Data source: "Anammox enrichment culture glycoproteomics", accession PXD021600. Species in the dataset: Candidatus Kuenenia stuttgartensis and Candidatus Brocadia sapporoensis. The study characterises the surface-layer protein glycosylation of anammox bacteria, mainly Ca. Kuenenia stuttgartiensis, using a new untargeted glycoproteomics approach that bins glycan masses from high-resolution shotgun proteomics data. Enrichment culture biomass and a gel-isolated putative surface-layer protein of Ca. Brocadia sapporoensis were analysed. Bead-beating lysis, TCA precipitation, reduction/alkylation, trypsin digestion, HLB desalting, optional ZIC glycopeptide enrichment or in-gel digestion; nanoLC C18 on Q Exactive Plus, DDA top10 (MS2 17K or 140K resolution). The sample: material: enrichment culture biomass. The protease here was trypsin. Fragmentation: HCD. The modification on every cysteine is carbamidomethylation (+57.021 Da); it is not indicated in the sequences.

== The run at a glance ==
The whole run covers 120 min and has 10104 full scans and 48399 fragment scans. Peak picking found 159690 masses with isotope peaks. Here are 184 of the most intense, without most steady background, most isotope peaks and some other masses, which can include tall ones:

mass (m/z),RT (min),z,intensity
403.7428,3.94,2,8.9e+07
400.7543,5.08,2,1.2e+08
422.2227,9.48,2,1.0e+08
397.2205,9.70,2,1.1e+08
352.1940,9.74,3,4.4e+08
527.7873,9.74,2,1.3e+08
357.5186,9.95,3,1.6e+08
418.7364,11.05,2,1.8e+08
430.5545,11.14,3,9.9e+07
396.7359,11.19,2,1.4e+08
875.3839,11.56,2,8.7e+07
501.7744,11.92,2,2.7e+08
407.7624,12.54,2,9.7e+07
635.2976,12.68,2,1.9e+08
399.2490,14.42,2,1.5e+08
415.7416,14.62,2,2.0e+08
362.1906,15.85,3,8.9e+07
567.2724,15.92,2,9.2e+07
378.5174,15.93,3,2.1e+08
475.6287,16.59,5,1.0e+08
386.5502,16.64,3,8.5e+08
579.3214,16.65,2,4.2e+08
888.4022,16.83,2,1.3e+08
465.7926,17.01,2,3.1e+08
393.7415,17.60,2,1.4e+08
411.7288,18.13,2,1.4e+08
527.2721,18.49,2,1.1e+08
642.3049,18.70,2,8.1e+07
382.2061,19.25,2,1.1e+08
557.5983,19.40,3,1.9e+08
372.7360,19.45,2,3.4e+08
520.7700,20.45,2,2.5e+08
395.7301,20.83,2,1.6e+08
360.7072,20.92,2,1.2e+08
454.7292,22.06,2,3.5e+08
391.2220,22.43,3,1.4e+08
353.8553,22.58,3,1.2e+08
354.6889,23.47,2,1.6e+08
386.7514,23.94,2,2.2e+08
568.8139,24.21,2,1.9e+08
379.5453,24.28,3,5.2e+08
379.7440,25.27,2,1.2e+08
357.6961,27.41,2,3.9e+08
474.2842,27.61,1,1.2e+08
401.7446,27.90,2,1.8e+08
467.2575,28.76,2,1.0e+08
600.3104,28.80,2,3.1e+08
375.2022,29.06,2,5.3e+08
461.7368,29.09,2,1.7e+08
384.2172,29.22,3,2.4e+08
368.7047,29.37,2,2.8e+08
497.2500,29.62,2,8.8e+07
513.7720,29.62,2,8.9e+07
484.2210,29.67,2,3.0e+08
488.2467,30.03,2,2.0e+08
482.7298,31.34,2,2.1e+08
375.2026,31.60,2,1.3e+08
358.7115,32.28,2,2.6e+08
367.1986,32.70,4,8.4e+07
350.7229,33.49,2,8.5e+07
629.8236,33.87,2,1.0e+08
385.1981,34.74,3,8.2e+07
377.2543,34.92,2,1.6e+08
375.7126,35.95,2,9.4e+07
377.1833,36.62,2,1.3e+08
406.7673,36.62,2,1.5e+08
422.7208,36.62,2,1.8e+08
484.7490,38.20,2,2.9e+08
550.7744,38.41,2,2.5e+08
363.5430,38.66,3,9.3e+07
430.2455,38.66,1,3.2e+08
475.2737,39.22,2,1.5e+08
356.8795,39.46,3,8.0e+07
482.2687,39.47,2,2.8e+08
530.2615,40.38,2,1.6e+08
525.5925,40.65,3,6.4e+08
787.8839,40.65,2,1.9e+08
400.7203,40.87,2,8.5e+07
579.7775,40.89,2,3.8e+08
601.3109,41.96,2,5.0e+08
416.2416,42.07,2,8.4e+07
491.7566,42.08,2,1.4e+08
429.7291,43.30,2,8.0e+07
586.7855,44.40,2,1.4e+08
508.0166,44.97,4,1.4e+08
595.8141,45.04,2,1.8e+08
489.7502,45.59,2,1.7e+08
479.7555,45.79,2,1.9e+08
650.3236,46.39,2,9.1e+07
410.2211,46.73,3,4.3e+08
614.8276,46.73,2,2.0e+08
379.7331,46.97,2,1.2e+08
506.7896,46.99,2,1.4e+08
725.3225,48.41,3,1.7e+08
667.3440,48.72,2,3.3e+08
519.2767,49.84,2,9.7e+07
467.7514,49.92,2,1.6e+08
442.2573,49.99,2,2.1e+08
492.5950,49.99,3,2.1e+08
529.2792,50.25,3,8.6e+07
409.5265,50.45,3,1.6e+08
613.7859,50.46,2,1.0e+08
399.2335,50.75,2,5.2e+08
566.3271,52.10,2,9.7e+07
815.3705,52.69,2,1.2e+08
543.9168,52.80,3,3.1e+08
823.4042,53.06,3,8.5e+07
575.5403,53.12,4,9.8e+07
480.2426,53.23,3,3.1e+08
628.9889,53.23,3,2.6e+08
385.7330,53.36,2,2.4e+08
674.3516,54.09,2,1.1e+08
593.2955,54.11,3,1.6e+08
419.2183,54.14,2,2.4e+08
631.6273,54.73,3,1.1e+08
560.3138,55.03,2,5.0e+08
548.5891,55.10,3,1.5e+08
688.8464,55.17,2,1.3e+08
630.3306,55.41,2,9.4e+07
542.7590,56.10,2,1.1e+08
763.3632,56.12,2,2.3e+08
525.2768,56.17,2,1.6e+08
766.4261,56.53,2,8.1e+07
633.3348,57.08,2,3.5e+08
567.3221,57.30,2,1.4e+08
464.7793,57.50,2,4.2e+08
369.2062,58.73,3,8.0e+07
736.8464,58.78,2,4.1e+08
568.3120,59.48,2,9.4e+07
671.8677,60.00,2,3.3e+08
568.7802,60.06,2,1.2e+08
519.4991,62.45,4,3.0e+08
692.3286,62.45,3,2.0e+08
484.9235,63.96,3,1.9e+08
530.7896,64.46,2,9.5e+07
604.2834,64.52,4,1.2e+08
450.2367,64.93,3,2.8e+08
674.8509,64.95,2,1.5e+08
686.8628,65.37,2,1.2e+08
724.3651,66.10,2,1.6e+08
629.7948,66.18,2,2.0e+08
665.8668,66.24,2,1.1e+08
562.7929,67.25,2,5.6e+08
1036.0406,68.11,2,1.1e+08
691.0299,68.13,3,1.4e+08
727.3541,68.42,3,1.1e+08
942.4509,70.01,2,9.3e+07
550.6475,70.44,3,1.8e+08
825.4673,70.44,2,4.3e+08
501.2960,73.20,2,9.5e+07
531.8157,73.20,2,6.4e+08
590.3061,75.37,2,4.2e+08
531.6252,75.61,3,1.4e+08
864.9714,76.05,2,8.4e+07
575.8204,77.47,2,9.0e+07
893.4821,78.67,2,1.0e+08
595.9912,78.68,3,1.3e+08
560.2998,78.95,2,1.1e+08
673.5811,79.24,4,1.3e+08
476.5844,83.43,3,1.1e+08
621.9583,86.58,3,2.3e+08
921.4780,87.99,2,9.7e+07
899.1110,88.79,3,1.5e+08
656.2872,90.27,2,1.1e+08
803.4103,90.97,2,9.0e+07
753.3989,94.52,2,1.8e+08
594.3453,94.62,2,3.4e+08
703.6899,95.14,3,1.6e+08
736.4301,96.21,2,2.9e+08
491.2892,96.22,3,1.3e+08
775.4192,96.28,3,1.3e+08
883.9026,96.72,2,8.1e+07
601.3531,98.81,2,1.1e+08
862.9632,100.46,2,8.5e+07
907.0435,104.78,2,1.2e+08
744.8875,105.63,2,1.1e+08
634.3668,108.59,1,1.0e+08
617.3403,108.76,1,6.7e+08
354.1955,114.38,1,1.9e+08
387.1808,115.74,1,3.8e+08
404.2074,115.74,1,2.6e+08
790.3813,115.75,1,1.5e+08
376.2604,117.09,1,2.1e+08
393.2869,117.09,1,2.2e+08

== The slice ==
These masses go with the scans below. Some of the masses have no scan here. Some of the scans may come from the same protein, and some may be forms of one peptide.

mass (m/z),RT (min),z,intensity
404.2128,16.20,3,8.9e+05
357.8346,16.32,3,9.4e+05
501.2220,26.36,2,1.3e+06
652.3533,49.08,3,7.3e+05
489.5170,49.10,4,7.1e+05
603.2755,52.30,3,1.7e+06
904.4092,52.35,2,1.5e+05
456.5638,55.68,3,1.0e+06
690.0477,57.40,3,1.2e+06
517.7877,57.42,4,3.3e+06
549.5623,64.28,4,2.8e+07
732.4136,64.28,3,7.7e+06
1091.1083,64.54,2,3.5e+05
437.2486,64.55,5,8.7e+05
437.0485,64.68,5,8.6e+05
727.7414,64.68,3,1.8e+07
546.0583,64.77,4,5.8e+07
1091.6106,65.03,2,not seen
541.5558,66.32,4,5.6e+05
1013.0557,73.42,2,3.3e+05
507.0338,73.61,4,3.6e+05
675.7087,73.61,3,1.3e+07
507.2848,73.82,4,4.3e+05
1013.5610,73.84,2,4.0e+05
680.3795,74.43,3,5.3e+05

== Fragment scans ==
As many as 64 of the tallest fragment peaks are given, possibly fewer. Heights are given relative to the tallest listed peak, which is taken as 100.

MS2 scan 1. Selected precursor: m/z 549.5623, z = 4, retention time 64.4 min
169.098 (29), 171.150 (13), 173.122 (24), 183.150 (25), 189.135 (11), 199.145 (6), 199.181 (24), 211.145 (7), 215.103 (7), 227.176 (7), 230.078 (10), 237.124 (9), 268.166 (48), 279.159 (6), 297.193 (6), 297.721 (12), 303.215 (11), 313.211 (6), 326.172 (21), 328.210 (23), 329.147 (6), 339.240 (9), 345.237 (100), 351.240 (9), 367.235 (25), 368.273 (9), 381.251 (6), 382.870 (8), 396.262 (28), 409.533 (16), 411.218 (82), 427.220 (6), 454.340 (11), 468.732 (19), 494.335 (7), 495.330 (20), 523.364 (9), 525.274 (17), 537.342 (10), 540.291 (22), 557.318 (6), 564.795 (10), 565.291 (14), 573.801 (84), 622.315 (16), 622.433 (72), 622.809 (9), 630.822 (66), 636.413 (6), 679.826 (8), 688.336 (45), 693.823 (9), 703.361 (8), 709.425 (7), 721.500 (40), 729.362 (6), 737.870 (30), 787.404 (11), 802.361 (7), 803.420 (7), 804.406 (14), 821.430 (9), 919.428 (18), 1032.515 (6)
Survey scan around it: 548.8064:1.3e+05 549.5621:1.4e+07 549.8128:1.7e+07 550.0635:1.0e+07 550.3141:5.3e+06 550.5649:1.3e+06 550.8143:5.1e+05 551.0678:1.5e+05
Annotation: 345.237: y2 | 573.801: y9++ | 411.218: y6++ | 622.433: b6 | 630.822: y10++ | 268.166: int. PAV | 688.336: y11++ | 721.500: b7 | 737.870: y12++ | 169.098: int. PA | 396.262: int. KPAV | 367.235: int. PAVV | 183.150: int. PL-CO | 199.181: a2 | 173.122: y2++ | 328.210: y2-NH3 | 540.291: y4-NH3 | 326.172: int. PLD | 468.732: y7++ | 919.428: y7-NH3 | 525.274: y8++ | 622.315: y10-NH3++ | 565.291: y9-NH3++ | 804.406: y6-NH3 | 171.150: int. VV-CO | 787.404: y13++ | 230.078: int. DN | 564.795: y9-H2O++ | 523.364: b5 | 339.240: int. LKP | 821.430: y6 | 382.870: y9+++ | 703.361: y5-NH3 | 679.826: y11-NH3++ | 211.145: int. PL | 803.420: y6-H2O | 215.103: int. VD | 227.176: b2 | 729.362: y12-NH3++ | 297.193: int. KPA | 427.220: int. PLDT | 1032.515: y8-NH3 | 329.147: int. VDN | 199.145: int. VV | 557.318: y4 | 279.159: y4++
First choice: LLKPAVVVDNPLDTYPDR(me)R
Confidence: low
Alternative assignments: LLKPAVVVDNPLDTYPDRR(me) - very low

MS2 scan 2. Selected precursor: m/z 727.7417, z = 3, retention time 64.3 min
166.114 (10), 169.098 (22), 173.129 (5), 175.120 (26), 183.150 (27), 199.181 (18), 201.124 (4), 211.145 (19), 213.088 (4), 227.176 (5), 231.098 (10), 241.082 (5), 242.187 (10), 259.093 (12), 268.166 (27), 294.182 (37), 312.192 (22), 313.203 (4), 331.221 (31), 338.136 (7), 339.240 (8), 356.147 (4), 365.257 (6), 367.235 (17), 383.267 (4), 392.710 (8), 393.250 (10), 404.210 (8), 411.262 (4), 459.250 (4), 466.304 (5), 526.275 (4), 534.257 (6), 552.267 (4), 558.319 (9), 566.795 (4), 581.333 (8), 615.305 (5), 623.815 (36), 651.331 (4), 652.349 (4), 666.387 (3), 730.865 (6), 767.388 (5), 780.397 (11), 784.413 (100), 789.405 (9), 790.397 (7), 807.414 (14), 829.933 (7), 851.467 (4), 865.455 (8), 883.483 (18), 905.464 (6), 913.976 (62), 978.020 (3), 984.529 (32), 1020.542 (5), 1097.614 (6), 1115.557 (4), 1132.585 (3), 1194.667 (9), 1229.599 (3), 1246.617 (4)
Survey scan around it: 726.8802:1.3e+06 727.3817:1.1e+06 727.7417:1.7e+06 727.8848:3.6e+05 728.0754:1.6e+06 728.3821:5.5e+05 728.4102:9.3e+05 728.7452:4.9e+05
Annotation: 913.976: y16++ | 623.815: y10++ | 331.221: y2 | 268.166: int. PAV | 175.120: y1 | 199.181: a2 | 367.235: int. PAVV | 807.414: y6 | 780.397: y13++ | 166.114: y2++ | 789.405: y6-H2O | 581.333: int. PAVVVD | 339.240: int. LKP | 865.455: y15++ | 404.210: y6++ | 829.933: y14++ | 790.397: y6-NH3 | 730.865: y12++ | 905.464: y16-NH3++ | 615.305: y10-NH3++ | 466.304: int. PAVVV | 227.176: b2 | 652.349: y17+++ | 1115.557: y9-NH3 | 1246.617: y10 | 526.275: y4-NH3 | 566.795: y9++ | 1132.585: y9 | 978.020: y17++ | 1229.599: y10-NH3
First choice: LLKPAVVVDNPLDTYPDRR
Confidence: high
Probably mixed in: EEPLTVPEVHFR/2 at m/z 726.88, with 259.093: b2 | 356.147: b3 | 459.250: y3 | 558.319: y4 | 784.413: y6 | 883.483: y7 | 984.529: y8 | 1097.614: y9 | 1194.667: y10

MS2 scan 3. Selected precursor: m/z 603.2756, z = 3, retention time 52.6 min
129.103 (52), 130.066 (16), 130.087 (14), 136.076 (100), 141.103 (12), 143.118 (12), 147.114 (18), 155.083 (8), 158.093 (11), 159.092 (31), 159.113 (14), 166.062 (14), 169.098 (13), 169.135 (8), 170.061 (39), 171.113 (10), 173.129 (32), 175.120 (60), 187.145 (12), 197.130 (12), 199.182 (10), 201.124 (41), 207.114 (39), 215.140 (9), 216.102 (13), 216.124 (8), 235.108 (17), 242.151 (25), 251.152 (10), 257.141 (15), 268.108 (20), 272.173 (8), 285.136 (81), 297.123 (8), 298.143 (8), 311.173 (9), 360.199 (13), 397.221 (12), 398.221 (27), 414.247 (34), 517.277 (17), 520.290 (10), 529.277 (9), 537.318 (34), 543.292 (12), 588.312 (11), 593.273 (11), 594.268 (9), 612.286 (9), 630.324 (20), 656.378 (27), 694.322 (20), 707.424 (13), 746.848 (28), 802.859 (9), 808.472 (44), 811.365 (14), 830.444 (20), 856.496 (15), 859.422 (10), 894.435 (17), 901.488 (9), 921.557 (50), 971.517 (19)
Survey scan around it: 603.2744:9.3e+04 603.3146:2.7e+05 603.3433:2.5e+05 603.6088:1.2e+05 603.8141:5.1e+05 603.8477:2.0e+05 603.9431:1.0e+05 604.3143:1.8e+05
Annotation: 136.076: Imm-Y | 175.120: y1 | 159.092: Imm-W | 746.848: y11++ | 694.322: y10-H2O++ | 811.365: y12++ | 158.093: y1-NH3 | 802.859: y12-NH3++
First choice: WESVYRDQYQYDR
Confidence: fairly high

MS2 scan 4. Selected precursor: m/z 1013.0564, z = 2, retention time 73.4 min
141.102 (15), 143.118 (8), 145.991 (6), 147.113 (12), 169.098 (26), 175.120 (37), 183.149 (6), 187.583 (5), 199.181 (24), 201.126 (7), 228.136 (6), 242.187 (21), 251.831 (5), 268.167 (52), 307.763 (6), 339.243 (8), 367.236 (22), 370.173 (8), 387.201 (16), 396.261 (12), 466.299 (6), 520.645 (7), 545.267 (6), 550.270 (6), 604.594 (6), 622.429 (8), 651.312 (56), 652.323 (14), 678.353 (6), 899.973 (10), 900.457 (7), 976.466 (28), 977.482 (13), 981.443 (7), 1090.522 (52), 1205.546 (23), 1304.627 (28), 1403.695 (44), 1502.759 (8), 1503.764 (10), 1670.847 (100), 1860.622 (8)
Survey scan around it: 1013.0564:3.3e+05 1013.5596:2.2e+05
Against scan 2, the neutral mass is about 156.11 Da lighter. Recurring here: that scan's y1. Moved by the same mass, divided by the ion's charge: scan 2's y6 to 651.312 (y5 here), y9 to 976.466 (y8 here), y10 to 1090.522 (y9 here), y17++ to 899.973 (y16++ here).
Annotation: 1670.847: y15 | 651.312: y5 | 268.167: int. PAV | 1090.522: y9 | 1403.695: y12 | 175.120: y1 | 1304.627: y11 | 976.466: y8 | 169.098: int. PA | 199.181: a2 | 1205.546: y10 | 367.236: int. PAVV | 242.187: int. LK | 387.201: y3 | 141.102: int. PA-CO | 396.261: int. KPAV | 899.973: y16++ | 1503.764: y13 13C | 1502.759: y13 | 622.429: b6 | 370.173: y3-NH3 | 339.243: int. LKP | 550.270: y4
First choice: LLKPAVVVDNPLDTYPDR
Confidence: high

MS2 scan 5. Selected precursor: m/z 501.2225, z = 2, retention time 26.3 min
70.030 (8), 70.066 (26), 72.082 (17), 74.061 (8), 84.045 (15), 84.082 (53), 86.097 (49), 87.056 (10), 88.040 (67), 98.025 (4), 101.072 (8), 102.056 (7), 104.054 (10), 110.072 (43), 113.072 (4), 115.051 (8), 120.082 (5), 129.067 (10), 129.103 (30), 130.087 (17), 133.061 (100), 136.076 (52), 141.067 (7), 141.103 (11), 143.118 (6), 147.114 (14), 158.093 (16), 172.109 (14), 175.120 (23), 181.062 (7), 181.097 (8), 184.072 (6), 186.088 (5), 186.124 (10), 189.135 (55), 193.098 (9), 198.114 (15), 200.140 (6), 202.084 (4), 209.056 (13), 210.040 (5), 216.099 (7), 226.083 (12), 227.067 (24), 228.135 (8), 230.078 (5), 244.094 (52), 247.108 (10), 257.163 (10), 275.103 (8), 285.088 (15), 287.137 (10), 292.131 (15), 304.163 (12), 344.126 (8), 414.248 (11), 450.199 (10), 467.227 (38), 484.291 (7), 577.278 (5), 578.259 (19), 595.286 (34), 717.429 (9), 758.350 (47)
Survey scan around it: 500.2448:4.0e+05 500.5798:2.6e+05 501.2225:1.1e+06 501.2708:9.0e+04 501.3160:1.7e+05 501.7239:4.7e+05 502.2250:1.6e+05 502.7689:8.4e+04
Annotation: 88.040: a1 | 189.135: y1 | 136.076: Imm-Y | 244.094: b2 | 758.350: y5 | 467.227: y3 | 595.286: y4 | 227.067: b2-NH3 | 578.259: y4-NH3 | 84.045: Imm-Q-NH3 | 172.109: y1-NH3 | 226.083: b2-H2O | 304.163: y2 | 287.137: y2-NH3 | 450.199: y3-NH3 | 101.072: Imm-Q | 216.099: a2 | 577.278: y4-H2O
First choice: DQYQYDR(me)
Confidence: low
Alternative assignments: DQYQYD(me)R - low

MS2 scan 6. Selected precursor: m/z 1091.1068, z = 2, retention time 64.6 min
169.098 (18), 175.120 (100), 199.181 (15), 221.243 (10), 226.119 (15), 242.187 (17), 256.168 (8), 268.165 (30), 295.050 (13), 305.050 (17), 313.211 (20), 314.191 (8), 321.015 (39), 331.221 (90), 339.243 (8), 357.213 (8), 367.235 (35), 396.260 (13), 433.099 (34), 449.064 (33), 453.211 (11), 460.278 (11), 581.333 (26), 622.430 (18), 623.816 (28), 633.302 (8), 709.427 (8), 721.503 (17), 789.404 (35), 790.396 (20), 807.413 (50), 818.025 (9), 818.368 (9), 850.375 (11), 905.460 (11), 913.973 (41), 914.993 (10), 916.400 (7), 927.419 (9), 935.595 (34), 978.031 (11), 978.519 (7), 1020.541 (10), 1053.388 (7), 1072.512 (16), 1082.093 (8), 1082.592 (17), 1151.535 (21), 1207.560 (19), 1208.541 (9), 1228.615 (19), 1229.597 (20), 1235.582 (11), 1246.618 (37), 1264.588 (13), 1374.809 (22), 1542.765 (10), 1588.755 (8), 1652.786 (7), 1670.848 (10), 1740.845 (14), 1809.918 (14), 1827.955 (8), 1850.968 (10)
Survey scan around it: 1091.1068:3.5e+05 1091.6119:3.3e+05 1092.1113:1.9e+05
The same neutral mass as scan 2, in a different charge state and at about the same time. Shared peaks include that scan's y1, y2, y6, y10, y10++, y16++ and y17++.
Annotation: 175.120: y1 | 331.221: y2 | 807.413: y6 | 913.973: y16++ | 1246.618: y10 | 789.404: y6-H2O | 367.235: int. PAVV | 935.595: b9 | 268.165: int. PAV | 623.816: y10++ | 581.333: int. PAVVVD | 1374.809: b13 | 790.396: y6-NH3 | 1229.597: y10-NH3 | 313.211: y2-H2O | 1228.615: y10-H2O | 622.430: b6 | 169.098: int. PA | 1082.592: precursor-NH3++ | 721.503: b7 | 242.187: int. LK | 199.181: a2 | 1809.918: y16-NH3 | 396.260: int. KPAV | 905.460: y16-NH3++ | 978.031: y17++ | 1542.765: y13-NH3 | 1850.968: b17 | 339.243: int. LKP | 314.191: y2-NH3 | 1082.093: precursor-H2O++
First choice: LLKPAVVVDNPLDTYPDRR
Confidence: fairly high

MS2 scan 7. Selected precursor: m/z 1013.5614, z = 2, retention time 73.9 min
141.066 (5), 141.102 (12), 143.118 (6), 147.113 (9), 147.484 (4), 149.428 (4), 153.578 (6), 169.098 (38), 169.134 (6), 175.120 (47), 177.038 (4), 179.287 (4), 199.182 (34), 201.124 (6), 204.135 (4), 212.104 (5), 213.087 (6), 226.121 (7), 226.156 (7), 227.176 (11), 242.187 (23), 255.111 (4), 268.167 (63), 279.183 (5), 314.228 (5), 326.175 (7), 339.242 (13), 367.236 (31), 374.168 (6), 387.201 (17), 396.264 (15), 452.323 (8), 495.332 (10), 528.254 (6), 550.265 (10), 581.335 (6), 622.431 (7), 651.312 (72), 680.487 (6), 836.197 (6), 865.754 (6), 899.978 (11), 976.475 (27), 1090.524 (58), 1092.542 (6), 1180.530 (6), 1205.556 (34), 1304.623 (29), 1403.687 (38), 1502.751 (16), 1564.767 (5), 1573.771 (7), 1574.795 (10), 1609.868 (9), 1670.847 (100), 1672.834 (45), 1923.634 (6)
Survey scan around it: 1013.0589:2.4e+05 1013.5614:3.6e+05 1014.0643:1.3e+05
Annotation: 1670.847: y15 | 651.312: y5 | 268.167: int. PAV | 1090.524: y9 | 175.120: y1 | 1403.687: y12 | 169.098: int. PA | 199.182: a2 | 1205.556: y10 | 367.236: int. PAVV | 1304.623: y11 | 976.475: y8 | 242.187: int. LK | 387.201: y3 | 1502.751: y13 | 396.264: int. KPAV | 339.242: int. LKP | 141.102: int. PA-CO | 899.978: y16++ | 227.176: b2 | 550.265: y4 | 452.323: b4 | 226.156: int. KP | 326.175: int. PLD | 622.431: b6 | 213.087: int. PD | 581.335: int. PAVVVD | 212.104: int. NP
First choice: LLKPAVVVDNPLDTYPDR picked at isotope +1
Confidence: high

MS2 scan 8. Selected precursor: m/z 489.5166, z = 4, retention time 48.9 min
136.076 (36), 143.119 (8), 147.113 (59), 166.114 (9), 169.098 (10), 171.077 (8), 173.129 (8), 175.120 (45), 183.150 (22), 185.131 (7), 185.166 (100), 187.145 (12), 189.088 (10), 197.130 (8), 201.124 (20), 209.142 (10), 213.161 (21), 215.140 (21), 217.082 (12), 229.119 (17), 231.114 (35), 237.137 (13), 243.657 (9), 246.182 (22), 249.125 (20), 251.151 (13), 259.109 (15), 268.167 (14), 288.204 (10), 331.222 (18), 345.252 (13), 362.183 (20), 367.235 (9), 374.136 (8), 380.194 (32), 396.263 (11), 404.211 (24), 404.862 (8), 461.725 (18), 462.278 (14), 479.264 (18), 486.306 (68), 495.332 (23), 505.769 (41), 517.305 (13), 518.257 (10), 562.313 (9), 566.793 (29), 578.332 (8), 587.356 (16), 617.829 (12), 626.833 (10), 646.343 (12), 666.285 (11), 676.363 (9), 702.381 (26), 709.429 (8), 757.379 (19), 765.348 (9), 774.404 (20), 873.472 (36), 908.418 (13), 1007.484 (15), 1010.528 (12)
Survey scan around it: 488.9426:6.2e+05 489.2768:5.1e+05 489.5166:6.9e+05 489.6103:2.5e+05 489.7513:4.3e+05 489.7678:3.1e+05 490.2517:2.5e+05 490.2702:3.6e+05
Against scan 6, the neutral mass is about 226.16 Da lighter. Shared peaks include scan 6's y1 and y2. Shifted by that mass: scan 6's b6 to 396.263 (b4 here), b7 to 495.332 (b5 here), b9 to 709.429 (b7 here).
Annotation: 175.120: y1 | 136.076: Imm-Y | 566.793: y9++ | 404.211: y6++ | 495.332: b5 | 331.222: y2 | 461.725: y7++ | 268.167: int. PAV | 517.305: b10++ | 396.263: b4 | 166.114: y2++ | 367.235: int. PAVV | 709.429: b7
First choice: KPAVVVDNPLDTYPDRR
Confidence: high

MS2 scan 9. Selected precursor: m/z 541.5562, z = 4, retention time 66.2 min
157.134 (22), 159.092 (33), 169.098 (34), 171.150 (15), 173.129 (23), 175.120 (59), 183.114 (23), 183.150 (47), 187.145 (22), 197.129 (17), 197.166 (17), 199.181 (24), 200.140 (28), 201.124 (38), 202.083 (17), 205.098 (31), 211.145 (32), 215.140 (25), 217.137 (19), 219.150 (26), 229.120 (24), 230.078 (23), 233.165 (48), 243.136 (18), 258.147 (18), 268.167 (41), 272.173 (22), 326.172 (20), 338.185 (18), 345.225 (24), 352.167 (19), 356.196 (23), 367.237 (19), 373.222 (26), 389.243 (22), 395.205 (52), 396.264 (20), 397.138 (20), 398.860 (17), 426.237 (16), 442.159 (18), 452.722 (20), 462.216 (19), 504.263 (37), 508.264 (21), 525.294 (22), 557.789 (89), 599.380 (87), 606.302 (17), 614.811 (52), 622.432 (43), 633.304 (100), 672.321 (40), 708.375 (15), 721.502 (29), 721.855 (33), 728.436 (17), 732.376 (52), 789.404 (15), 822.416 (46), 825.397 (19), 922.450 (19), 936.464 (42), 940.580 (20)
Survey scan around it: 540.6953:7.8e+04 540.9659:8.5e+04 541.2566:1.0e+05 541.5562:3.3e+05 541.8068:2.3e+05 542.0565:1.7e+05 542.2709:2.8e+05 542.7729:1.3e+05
Compared with scan 6, the neutral mass is about 18.00 Da lighter. Recurring here: that scan's b6, b7 and y1. Shifted by that mass, divided by the ion's charge: scan 6's y6 to 789.404, y10++ to 614.811.
Annotation: 557.789: y9++ | 175.120: y1 | 614.811: y10++ | 395.205: y6++ | 622.432: b6 | 268.167: int. PAV | 672.321: y11++ | 721.855: y12++ | 721.502: b7 | 199.181: a2 | 525.294: y4 | 508.264: y4-NH3 | 396.264: int. KPAV | 326.172: int. PLD | 452.722: y7++ | 367.237: int. PAVV | 606.302: y10-NH3++ | 789.404: y6
First choice: LLKPAVVVDNPLDTYPD(-h2o)RR
Confidence: fairly high

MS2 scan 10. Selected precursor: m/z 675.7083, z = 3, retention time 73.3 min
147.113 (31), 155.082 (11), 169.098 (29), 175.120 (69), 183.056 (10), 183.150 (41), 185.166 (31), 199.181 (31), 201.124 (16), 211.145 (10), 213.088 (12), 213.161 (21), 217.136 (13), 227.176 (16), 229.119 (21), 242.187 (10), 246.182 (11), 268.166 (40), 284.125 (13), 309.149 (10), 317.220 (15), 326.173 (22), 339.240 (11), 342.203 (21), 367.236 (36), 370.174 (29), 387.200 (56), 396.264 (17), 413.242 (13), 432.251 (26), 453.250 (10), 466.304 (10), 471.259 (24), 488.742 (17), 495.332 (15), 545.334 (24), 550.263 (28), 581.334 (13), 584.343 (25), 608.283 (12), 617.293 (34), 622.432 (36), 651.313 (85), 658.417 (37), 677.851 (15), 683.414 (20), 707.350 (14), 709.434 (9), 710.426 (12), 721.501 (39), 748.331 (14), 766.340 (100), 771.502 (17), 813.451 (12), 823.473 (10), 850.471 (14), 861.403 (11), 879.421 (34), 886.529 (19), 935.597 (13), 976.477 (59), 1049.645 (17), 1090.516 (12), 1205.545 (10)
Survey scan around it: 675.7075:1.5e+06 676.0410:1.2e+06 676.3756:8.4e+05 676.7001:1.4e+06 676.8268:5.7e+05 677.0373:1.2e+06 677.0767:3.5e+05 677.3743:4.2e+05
The same neutral mass as scan 4, in a different charge state and at about the same time. The peaks in common include scan 4's b6, y1, y3, y4, y5, y8, y9 and y10.
Annotation: 766.340: y6 | 651.313: y5 | 175.120: y1 | 976.477: y8 | 387.200: y3 | 183.150: int. PL-CO | 268.166: int. PAV | 721.501: b7 | 622.432: b6 | 367.236: int. PAVV | 879.421: y7 | 199.181: a2 | 370.174: y3-NH3 | 169.098: int. PA | 550.263: y4 | 326.173: int. PLD | 229.119: int. LD | 1049.645: b10 | 488.742: y8++ | 396.264: int. KPAV | 201.124: int. LD-CO | 227.176: b2 | 748.331: y6-H2O | 581.334: int. PAVVVD | 413.242: int. VVVD | 935.597: b9 | 213.088: int. PD | 1090.516: y9 | 339.240: int. LKP | 466.304: int. PAVVV | 242.187: int. LK | 1205.545: y10 | 211.145: int. PL
First choice: LLKPAVVVDNPLDTYPDR
Confidence: high
Probably mixed in: GADKVIVAGGNCDILIDAVK/3 at m/z 676.70, with 147.113: y1 | 246.182: y2 | 317.220: y3 | 432.251: y4 | 471.259: b5 | 545.334: y5 | 584.343: b6 | 658.417: y6 | 683.414: b7 | 771.502: y7 | 886.529: y8

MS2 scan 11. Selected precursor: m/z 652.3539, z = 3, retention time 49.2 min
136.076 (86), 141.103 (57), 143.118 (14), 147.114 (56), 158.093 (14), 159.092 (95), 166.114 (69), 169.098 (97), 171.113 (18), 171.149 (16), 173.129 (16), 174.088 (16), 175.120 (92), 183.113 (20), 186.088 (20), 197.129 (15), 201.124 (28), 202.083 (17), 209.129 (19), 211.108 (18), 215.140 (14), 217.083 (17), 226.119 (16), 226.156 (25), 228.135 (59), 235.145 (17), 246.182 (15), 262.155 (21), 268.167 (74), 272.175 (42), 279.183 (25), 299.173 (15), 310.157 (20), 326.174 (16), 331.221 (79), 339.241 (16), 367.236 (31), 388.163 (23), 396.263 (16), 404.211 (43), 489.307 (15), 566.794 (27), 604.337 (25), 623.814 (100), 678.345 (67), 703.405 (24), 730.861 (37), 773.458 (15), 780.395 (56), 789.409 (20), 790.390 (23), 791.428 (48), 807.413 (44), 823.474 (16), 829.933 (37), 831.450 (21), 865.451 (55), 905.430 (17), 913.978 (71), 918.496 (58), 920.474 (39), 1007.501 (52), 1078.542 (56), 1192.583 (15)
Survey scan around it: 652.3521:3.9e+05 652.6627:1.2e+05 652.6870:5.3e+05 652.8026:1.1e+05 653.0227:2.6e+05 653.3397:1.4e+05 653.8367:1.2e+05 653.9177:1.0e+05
Same neutral mass as scan 8, at another charge and at about the same time. Recurring here: scan 8's b4, y1, y2, y2++, y6++ and y9++.
Annotation: 623.814: y10++ | 169.098: int. PA | 175.120: y1 | 136.076: Imm-Y | 331.221: y2 | 268.167: int. PAV | 913.978: y16++ | 166.114: y2++ | 141.103: int. PA-CO | 780.395: y13++ | 865.451: y15++ | 807.413: y6 | 404.211: y6++ | 730.861: y12++ | 829.933: y14++ | 367.236: int. PAVV | 566.794: y9++ | 226.156: b2 | 279.183: b3-H2O | 790.390: y6-NH3 | 789.409: y6-H2O | 209.129: b2-NH3 | 171.113: int. AV | 217.083: int. DT | 396.263: b4 | 823.474: b8 | 326.174: int. PLD | 158.093: y1-NH3 | 143.118: int. AV-CO
First choice: KPAVVVDNPLDTYPDRR
Confidence: high

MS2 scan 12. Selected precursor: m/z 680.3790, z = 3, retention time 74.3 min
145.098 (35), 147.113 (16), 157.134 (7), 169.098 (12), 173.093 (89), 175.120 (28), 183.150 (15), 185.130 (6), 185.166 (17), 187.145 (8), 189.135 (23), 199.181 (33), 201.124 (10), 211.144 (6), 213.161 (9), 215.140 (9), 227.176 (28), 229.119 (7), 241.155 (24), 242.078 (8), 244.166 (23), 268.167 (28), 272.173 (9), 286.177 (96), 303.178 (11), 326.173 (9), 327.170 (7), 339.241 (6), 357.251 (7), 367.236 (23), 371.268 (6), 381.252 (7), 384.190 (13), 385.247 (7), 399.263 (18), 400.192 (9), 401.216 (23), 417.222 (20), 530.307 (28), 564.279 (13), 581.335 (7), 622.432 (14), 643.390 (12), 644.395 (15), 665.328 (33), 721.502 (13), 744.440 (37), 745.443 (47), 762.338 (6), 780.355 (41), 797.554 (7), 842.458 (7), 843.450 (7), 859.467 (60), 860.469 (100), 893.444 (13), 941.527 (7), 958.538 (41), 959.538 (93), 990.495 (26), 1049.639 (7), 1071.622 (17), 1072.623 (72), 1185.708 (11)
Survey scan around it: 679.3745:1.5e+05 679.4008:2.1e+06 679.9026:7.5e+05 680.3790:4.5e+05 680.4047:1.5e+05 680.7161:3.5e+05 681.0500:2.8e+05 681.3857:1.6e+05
Annotation: nothing assigned
First choice: unknown

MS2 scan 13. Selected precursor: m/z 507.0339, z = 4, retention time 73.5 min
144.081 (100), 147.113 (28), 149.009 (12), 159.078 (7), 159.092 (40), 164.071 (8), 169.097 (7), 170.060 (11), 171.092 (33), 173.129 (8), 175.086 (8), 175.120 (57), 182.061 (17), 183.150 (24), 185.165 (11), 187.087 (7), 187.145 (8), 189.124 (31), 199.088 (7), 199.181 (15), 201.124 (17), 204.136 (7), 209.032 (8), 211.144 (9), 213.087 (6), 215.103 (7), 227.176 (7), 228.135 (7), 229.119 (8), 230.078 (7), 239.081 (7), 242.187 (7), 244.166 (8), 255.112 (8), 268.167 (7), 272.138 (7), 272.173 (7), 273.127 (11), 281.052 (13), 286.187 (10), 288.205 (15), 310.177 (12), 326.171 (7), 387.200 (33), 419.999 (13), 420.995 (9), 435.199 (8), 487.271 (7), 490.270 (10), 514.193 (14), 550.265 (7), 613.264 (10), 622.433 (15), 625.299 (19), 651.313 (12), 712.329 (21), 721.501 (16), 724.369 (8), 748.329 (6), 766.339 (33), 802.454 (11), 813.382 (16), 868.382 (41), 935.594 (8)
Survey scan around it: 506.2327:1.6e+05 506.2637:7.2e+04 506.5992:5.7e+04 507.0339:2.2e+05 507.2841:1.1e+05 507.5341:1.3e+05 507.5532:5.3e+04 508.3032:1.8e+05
The same neutral mass as scan 10, in a different charge state and at about the same time. The peaks in common include scan 10's b6, b7, b9, y1, y3, y4, y5 and y6.
Annotation: 175.120: y1 | 387.200: y3 | 766.339: y6 | 721.501: b7 | 199.181: a2 | 622.433: b6 | 651.313: y5 | 935.594: b9 | 268.167: int. PAV | 227.176: b2 | 550.265: y4 | 326.171: int. PLD | 272.138: y2-H2O | 748.329: y6-H2O
First choice: LLKPAVVVDNPLDTYPDR
Confidence: high

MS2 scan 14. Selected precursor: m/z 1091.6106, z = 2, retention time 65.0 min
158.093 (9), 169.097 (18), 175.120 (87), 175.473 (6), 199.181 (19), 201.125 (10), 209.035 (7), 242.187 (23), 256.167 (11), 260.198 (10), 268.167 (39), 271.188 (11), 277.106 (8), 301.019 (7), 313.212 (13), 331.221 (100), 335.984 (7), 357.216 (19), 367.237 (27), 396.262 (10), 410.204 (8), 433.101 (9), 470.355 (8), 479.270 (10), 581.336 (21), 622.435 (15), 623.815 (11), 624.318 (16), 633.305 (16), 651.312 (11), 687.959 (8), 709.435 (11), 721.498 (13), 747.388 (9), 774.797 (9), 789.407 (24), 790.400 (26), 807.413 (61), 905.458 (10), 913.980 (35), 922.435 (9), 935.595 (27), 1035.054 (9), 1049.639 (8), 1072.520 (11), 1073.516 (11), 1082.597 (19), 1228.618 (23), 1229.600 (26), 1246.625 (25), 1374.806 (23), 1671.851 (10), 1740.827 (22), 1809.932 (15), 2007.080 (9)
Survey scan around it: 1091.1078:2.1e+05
Annotation: 331.221: y2 | 175.120: y1 | 807.413: y6 | 268.167: int. PAV | 913.980: y16++ | 935.595: b9 | 367.237: int. PAVV | 1229.600: y10-NH3 | 1246.625: y10 | 789.407: y6-H2O | 242.187: int. LK | 1228.618: y10-H2O | 1374.806: b13 | 581.336: int. PAVVVD | 199.181: a2 | 1082.597: precursor-NH3++ | 169.097: int. PA | 624.318: y10++ 13C | 1809.932: y16-NH3 | 622.435: b6 | 313.212: y2-H2O | 721.498: b7 | 623.815: y10++ | 905.458: y16-NH3++ | 396.262: int. KPAV | 922.435: y7 | 158.093: y1-NH3 | 2007.080: b18 | 1049.639: b10
First choice: LLKPAVVVDNPLDTYPDRR picked at isotope +1
Confidence: high

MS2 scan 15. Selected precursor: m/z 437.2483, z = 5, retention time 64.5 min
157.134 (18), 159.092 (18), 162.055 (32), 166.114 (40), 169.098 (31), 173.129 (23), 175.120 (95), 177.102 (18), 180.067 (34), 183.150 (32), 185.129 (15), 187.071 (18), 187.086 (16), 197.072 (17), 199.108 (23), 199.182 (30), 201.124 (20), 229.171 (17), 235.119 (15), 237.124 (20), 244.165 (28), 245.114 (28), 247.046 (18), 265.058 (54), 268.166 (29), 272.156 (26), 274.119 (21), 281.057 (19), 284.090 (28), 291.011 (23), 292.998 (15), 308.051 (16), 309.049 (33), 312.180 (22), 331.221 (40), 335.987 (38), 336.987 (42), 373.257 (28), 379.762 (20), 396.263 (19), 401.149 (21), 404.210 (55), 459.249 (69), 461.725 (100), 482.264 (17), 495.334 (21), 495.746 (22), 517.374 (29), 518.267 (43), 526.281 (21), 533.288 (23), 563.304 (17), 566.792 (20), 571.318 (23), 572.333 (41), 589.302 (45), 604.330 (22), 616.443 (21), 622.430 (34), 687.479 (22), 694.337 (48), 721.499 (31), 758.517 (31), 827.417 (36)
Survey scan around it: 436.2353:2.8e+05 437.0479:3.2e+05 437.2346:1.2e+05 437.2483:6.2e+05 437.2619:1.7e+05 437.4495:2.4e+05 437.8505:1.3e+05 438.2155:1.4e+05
Annotation: 461.725: y7++ | 175.120: y1 | 404.210: y6++ | 518.267: y8++ | 166.114: y2++ | 331.221: y2 | 622.430: b6 | 721.499: b7 | 199.182: a2 | 268.166: int. PAV | 272.156: y4++ | 526.281: y4-NH3 | 566.792: y9++ | 396.263: int. KPAV
First choice: LLKPAVVVDNPLDTYPDRR picked at isotope +1
Confidence: fairly high

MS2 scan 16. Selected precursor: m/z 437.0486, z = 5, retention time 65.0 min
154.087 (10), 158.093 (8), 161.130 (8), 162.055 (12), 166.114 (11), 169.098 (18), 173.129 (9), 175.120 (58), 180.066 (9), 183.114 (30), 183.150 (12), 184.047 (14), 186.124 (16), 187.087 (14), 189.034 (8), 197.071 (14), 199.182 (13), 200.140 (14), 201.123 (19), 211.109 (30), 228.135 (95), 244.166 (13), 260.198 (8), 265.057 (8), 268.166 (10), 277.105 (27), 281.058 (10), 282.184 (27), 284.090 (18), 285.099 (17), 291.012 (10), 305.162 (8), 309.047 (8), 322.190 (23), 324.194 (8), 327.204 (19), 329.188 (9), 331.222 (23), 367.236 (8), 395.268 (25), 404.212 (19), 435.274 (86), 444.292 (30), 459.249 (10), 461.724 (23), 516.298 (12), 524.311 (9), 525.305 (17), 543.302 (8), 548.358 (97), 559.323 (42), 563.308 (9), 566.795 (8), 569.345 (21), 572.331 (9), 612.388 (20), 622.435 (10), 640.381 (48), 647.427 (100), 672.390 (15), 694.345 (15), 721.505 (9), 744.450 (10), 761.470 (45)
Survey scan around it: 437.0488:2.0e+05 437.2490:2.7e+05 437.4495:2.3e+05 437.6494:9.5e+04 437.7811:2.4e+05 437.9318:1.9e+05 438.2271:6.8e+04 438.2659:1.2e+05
Same neutral mass as scan 2, at another charge. The peaks in common include that scan's y1, y2, y2++, y6++ and y9++.
Annotation: 175.120: y1 | 331.222: y2 | 461.724: y7++ | 404.212: y6++ | 199.182: a2 | 166.114: y2++ | 622.435: b6 | 721.505: b7 | 543.302: y4 | 566.795: y9++ | 158.093: y1-NH3
First choice: LLKPAVVVDNPLDTYPDRR
Confidence: fairly high
Probably mixed in: LNVIIFR/2 at m/z 437.78, with 228.135: b2 | 322.190: y2 | 327.204: b3 | 435.274: y3 | 548.358: y4 | 647.427: y5 | 761.470: y6

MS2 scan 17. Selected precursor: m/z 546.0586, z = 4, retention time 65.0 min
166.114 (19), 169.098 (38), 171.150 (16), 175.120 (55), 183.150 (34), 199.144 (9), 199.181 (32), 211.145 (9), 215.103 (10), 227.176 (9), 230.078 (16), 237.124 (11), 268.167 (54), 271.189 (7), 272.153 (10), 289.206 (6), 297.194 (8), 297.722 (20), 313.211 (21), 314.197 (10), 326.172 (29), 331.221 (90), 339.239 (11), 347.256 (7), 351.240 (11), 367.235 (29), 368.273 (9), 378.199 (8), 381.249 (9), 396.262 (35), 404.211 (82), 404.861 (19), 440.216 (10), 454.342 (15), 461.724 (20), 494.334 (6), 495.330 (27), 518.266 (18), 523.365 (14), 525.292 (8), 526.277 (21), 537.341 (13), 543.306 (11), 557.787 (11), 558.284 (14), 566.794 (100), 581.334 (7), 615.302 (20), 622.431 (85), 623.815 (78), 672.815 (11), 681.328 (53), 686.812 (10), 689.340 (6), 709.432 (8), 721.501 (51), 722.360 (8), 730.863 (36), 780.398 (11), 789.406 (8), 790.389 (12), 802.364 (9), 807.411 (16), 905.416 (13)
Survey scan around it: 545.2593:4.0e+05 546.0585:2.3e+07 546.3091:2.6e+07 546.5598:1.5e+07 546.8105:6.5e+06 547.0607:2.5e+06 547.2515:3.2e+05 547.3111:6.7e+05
The same neutral mass as scan 16, at another charge and at about the same time. The peaks in common include that scan's b7, y1, y2, y2++, y4, y6++, y7++ and y9++.
Annotation: 566.794: y9++ | 331.221: y2 | 622.431: b6 | 404.211: y6++ | 623.815: y10++ | 175.120: y1 | 268.167: int. PAV | 681.328: y11++ | 721.501: b7 | 169.098: int. PA | 730.863: y12++ | 396.262: int. KPAV | 183.150: int. PL-CO | 199.181: a2 | 326.172: int. PLD | 367.235: int. PAVV | 526.277: y4-NH3 | 313.211: y2-H2O | 461.724: y7++ | 615.302: y10-NH3++ | 166.114: y2++ | 518.266: y8++ | 807.411: y6 | 171.150: int. VV-CO | 230.078: int. DN | 558.284: y9-NH3++ | 523.365: b5 | 905.416: y7-NH3 | 790.389: y6-NH3 | 672.815: y11-NH3++ | 339.239: int. LKP | 557.787: y9-H2O++ | 780.398: y13++ | 543.306: y4 | 215.103: int. VD | 314.197: y2-NH3 | 272.153: y4++ | 440.216: int. DNPL | 199.144: int. VV | 211.145: int. PL | 227.176: b2 | 378.199: y9+++ | 297.194: int. KPA | 525.292: y4-H2O | 789.406: y6-H2O | 581.334: int. PAVVVD | 689.340: y5-NH3
First choice: LLKPAVVVDNPLDTYPDRR
Confidence: high

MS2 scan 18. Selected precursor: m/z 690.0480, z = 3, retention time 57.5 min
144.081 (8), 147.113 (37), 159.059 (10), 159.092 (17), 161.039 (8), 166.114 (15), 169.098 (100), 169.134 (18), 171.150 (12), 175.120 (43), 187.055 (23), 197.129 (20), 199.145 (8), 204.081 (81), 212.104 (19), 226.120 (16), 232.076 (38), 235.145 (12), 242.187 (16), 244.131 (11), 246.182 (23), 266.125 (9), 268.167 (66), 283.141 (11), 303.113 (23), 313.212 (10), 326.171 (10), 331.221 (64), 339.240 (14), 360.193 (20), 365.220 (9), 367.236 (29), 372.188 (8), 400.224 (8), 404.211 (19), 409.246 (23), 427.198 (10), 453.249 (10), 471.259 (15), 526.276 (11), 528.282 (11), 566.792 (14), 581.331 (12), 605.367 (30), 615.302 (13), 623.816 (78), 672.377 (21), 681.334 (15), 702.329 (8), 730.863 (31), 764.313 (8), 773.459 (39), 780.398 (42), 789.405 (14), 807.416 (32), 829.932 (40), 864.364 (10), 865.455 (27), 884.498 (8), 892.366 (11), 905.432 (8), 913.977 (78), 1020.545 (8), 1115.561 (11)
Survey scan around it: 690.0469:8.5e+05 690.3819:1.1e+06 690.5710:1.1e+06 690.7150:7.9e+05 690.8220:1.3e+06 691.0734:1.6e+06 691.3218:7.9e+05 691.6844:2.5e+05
Compared with scan 6, the neutral mass is about 113.08 Da lighter. Recurring here: scan 6's y1, y2, y6, y10++ and y16++.
Annotation: 169.098: int. PA | 623.816: y10++ | 913.977: y16++ | 268.167: int. PAV | 331.221: y2 | 175.120: y1 | 780.398: y13++ | 829.932: y14++ | 807.416: y6 | 730.863: y12++ | 367.236: int. PAVV | 865.455: y15++ | 197.129: b4-NH3++ | 212.104: int. NP | 404.211: y6++ | 242.187: b2 | 166.114: y2++ | 681.334: y11++ | 566.792: y9++ | 789.405: y6-H2O | 339.240: b3 | 615.302: y10-NH3++ | 171.150: int. VV-CO | 581.331: int. PAVVVD | 1115.561: y9-NH3 | 526.276: y4-NH3 | 326.171: int. PLD | 313.212: y2-H2O | 199.145: int. VV
First choice: LKPAVVVDNPLDTYPDRR
Confidence: high

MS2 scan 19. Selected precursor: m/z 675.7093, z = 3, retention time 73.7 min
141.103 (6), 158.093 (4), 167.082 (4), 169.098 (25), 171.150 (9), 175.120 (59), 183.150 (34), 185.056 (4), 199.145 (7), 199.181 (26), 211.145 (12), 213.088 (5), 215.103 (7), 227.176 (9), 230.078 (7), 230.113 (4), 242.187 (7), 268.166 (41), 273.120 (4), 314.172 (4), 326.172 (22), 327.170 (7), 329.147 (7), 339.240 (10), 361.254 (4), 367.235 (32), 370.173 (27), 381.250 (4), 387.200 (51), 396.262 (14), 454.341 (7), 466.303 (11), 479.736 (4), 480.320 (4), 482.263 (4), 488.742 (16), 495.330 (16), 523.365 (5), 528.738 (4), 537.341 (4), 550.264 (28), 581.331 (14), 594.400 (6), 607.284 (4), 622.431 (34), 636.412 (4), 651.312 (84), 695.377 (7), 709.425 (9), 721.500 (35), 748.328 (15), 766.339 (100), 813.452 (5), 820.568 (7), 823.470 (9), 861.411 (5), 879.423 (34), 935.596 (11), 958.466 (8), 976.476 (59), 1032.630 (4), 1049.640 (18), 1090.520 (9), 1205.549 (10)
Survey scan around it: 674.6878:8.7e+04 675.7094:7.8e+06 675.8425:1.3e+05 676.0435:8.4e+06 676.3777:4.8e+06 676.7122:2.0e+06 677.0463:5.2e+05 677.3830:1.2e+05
The same neutral mass as scan 13, at another charge and at about the same time. Shared peaks include that scan's b6, b7, b9, y1, y3, y4, y5 and y6.
Annotation: 766.339: y6 | 651.312: y5 | 175.120: y1 | 976.476: y8 | 387.200: y3 | 268.166: int. PAV | 721.500: b7 | 879.423: y7 | 622.431: b6 | 183.150: int. PL-CO | 367.235: int. PAVV | 550.264: y4 | 370.173: y3-NH3 | 199.181: a2 | 169.098: int. PA | 326.172: int. PLD | 1049.640: b10 | 488.742: y8++ | 748.328: y6-H2O | 396.262: int. KPAV | 581.331: int. PAVVVD | 211.145: int. PL | 935.596: b9 | 466.303: int. PAVVV | 1205.549: y10 | 339.240: int. LKP | 227.176: b2 | 1090.520: y9 | 171.150: int. VV-CO | 958.466: y8-H2O | 242.187: int. LK | 199.145: int. VV | 230.078: int. DN | 820.568: b8 | 215.103: int. VD | 329.147: int. VDN | 141.103: int. PA-CO | 861.411: y7-H2O | 523.365: b5 | 213.088: int. PD | 158.093: y1-NH3 | 479.736: y8-H2O++ | 314.172: int. VVD | 361.254: b7++ | 273.120: y2-NH3
First choice: LLKPAVVVDNPLDTYPDR
Confidence: high

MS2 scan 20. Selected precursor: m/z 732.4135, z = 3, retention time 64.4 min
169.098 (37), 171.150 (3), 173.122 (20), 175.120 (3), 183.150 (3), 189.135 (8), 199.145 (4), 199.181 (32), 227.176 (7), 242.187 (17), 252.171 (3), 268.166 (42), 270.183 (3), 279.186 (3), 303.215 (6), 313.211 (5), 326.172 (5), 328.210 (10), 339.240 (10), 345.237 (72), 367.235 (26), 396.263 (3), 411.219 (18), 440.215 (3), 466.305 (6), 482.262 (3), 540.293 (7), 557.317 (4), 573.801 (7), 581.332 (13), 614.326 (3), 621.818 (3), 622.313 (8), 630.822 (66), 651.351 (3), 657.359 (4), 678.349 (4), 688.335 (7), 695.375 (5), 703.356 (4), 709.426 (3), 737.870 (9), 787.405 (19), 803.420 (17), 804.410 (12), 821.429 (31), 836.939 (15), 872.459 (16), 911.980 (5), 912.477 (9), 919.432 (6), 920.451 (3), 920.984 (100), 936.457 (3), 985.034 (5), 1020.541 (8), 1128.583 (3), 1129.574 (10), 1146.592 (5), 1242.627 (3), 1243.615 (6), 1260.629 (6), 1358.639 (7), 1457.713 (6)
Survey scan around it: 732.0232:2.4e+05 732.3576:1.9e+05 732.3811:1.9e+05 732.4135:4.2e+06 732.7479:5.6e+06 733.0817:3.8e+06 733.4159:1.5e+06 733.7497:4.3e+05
Compared with scan 16, this peptide measures about 14.01 Da heavier. Recurring here: that scan's y1. Moved by the same mass, divided by the ion's charge: scan 16's y2 to 345.237, y2++ to 173.122, y4 to 557.317, y6++ to 411.219, y9++ to 573.801.
Annotation: 920.984: y16++ | 345.237: y2 | 630.822: y10++ | 268.166: int. PAV | 169.098: int. PA | 199.181: a2 | 821.429: y6 | 367.235: int. PAVV | 173.122: y2++ | 787.405: y13++ | 411.219: y6++ | 242.187: int. LK | 803.420: y6-H2O | 872.459: y15++ | 836.939: y14++ | 581.332: int. PAVVVD | 804.410: y6-NH3 | 339.240: int. LKP | 328.210: y2-NH3 | 1129.574: y9-NH3 | 737.870: y12++ | 912.477: y16-NH3++ | 622.313: y10-NH3++ | 540.293: y4-NH3 | 227.176: b2 | 688.335: y11++ | 573.801: y9++ | 1358.639: y11-NH3 | 1243.615: y10-NH3 | 919.432: y7-NH3 | 1260.629: y10 | 466.305: int. PAVVV | 1457.713: y12-NH3 | 985.034: y17++ | 326.172: int. PLD | 1146.592: y9 | 911.980: y16-H2O++ | 557.317: y4 | 199.145: int. VV | 703.356: y5-NH3 | 175.120: y1 | 171.150: int. VV-CO | 440.215: int. DNPL | 614.326: y16+++ | 270.183: int. AVV | 936.457: y7 | 621.818: y10-H2O++ | 1128.583: y9-H2O | 1242.627: y10-H2O | 396.263: int. KPAV
First choice: LLKPAVVVDNPLDTYPDR(me)R
Confidence: medium
Alternative assignments: LLKPAVVVDNPLDTYPDRR(me) - very low

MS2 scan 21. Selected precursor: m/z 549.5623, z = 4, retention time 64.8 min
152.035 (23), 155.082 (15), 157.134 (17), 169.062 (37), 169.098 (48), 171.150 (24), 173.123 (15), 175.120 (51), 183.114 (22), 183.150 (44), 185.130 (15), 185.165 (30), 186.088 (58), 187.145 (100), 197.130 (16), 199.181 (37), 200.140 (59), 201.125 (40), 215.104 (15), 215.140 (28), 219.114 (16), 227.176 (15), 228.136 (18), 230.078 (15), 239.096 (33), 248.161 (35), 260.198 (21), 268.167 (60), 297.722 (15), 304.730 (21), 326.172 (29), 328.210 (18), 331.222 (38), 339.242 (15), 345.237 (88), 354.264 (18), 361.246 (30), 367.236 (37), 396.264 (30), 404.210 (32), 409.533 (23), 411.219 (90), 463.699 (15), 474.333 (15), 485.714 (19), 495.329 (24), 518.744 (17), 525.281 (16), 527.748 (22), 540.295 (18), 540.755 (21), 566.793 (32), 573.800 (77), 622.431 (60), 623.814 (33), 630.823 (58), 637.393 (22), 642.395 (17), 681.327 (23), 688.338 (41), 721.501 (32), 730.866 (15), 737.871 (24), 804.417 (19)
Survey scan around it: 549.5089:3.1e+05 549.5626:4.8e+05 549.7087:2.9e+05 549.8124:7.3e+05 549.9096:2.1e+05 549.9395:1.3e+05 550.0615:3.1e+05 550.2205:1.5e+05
Relative to scan 16, this peptide measures about 14.01 Da heavier. Shared peaks include that scan's b6, b7 and y1. Moved by the same mass, divided by the ion's charge: scan 16's y2 to 345.237, y2++ to 173.123, y6++ to 411.219, y9++ to 573.800.
Annotation: 411.219: y6++ | 345.237: y2 | 573.800: y9++ | 622.431: b6 | 268.167: int. PAV | 630.823: y10++ | 175.120: y1 | 688.338: y11++ | 367.236: int. PAVV | 199.181: a2 | 721.501: b7 | 396.264: int. KPAV | 326.172: int. PLD | 737.871: y12++ | 328.210: y2-NH3 | 540.295: y4-NH3 | 339.242: int. LKP | 227.176: b2 | 173.123: y2++
First choice: LLKPAVVVDNPLDTYPDR(me)R
Confidence: medium

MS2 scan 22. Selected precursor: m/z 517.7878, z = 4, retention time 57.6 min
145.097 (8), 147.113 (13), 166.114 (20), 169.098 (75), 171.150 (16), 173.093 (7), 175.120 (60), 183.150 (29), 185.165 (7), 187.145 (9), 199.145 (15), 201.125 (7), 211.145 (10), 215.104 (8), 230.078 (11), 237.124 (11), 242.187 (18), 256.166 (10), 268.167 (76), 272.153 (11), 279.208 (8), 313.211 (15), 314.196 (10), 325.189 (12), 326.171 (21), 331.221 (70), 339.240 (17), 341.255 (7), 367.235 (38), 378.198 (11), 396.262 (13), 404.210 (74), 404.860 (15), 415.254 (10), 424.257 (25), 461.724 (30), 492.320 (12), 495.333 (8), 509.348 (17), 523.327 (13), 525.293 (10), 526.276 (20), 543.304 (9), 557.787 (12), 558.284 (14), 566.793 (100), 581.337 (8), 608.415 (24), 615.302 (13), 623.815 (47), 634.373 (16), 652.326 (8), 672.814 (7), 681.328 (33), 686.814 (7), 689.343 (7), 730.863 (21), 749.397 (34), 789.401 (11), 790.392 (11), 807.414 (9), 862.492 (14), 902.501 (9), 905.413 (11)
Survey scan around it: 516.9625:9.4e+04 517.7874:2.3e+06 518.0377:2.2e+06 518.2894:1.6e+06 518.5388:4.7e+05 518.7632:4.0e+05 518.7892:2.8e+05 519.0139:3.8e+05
The same neutral mass as scan 18, in a different charge state and at about the same time. The peaks in common include scan 18's y2, y2++, y6, y6++, y9++, y10++, y11++ and y12++.
Annotation: 566.793: y9++ | 268.167: int. PAV | 169.098: int. PA | 404.210: y6++ | 331.221: y2 | 175.120: y1 | 623.815: y10++ | 367.235: int. PAVV | 681.328: y11++ | 461.724: y7++ | 183.150: int. PL-CO | 608.415: b6 | 326.171: int. PLD | 730.863: y12++ | 166.114: y2++ | 526.276: y4-NH3 | 242.187: b2 | 509.348: b5 | 339.240: b3 | 171.150: int. VV-CO | 313.211: y2-H2O | 199.145: int. VV | 558.284: y9-NH3++ | 615.302: y10-NH3++ | 396.262: int. KPAV | 492.320: b5-NH3 | 557.787: y9-H2O++ | 325.189: int. NPL | 378.198: y9+++ | 790.392: y6-NH3 | 230.078: int. DN | 789.401: y6-H2O | 905.413: y7-NH3 | 272.153: y4++ | 525.293: y4-H2O | 314.196: y2-NH3 | 211.145: int. PL | 807.414: y6 | 543.304: y4 | 215.104: int. VD | 672.814: y11-NH3++ | 689.343: y5-NH3
First choice: LKPAVVVDNPLDTYPDRR
Confidence: high

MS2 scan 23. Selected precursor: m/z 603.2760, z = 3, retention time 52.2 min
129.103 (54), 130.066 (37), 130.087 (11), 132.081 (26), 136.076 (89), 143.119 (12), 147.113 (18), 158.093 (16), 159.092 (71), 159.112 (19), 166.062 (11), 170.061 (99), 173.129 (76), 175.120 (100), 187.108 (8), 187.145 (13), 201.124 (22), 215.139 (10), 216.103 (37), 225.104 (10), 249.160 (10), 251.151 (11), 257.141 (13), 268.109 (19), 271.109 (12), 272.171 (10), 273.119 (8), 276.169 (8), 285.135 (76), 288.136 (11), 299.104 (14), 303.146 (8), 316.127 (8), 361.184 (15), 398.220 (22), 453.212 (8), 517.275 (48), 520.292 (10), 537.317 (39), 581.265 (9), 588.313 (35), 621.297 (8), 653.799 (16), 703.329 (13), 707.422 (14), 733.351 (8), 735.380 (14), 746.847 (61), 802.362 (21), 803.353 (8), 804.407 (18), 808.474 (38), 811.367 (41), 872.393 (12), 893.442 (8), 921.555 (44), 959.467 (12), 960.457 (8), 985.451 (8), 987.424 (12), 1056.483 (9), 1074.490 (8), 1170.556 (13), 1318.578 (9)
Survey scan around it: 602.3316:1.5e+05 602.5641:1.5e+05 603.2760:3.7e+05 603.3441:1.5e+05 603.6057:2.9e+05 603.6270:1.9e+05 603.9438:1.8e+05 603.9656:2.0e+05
The same precursor as scan 3 and at about the same time. The peaks in common include scan 3's y1, y11++ and y12++.
Annotation: 175.120: y1 | 136.076: Imm-Y | 159.092: Imm-W | 746.847: y11++ | 811.367: y12++ | 802.362: y12-H2O++ | 653.799: y9++ | 158.093: y1-NH3 | 703.329: y10++ | 987.424: y7 | 872.393: y6 | 288.136: a2 | 581.265: y4 | 316.127: b2 | 273.119: y2-NH3 | 453.212: y3
First choice: WESVYRDQYQYDR
Confidence: high
Probably mixed in: SIATEHGGYSAFAGVGER/3 at m/z 603.63, with 201.124: b2 | 361.184: y3 | 517.275: y5 | 588.313: y6 | 735.380: y7 | 1074.490: b11 | 1170.556: y12

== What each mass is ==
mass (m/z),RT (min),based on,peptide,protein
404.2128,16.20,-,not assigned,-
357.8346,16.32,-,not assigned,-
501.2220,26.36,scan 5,DQYQYDR(me) (site uncertain),narG
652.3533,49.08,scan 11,KPAVVVDNPLDTYPDRR,narG
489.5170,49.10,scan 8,KPAVVVDNPLDTYPDRR,narG
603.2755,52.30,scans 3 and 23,WESVYRDQYQYDR,narG
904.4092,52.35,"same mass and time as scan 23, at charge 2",WESVYRDQYQYDR,narG
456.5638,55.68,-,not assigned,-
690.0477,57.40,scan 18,LKPAVVVDNPLDTYPDRR,narG
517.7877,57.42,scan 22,LKPAVVVDNPLDTYPDRR,narG
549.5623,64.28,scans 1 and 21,LLKPAVVVDNPLDTYPDR(me)R (uncertain),"narG, if the peptide is right"
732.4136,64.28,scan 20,LLKPAVVVDNPLDTYPDR(me)R (site uncertain),narG
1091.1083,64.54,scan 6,LLKPAVVVDNPLDTYPDRR,narG
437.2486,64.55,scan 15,LLKPAVVVDNPLDTYPDRR picked at isotope +1,narG
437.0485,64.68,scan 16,LLKPAVVVDNPLDTYPDRR,narG
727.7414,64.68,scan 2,LLKPAVVVDNPLDTYPDRR,narG
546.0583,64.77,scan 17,LLKPAVVVDNPLDTYPDRR,narG
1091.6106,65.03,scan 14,LLKPAVVVDNPLDTYPDRR picked at isotope +1,narG
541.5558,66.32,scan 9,LLKPAVVVDNPLDTYPD(-h2o)RR,narG
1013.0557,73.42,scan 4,LLKPAVVVDNPLDTYPDR,narG
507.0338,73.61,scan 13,LLKPAVVVDNPLDTYPDR,narG
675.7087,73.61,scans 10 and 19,LLKPAVVVDNPLDTYPDR,narG
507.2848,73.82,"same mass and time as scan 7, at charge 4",LLKPAVVVDNPLDTYPDR picked at isotope +1,narG
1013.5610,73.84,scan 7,LLKPAVVVDNPLDTYPDR picked at isotope +1,narG
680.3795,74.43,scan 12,not assigned,-

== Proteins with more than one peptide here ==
- Scans 1, 2, 3, 4, 5, 6, 7, 8, 9, 10, 11, 13, 14, 15, 16, 17, 18, 19, 20, 22 and 23: 6 peptides of Nitrite oxidoreductase subunit A (narG, Q1PZD8, Kuenenia stuttgartiensis). These scans cover residues 30-61 of its 1148 residues. Scan 21 may belong here too.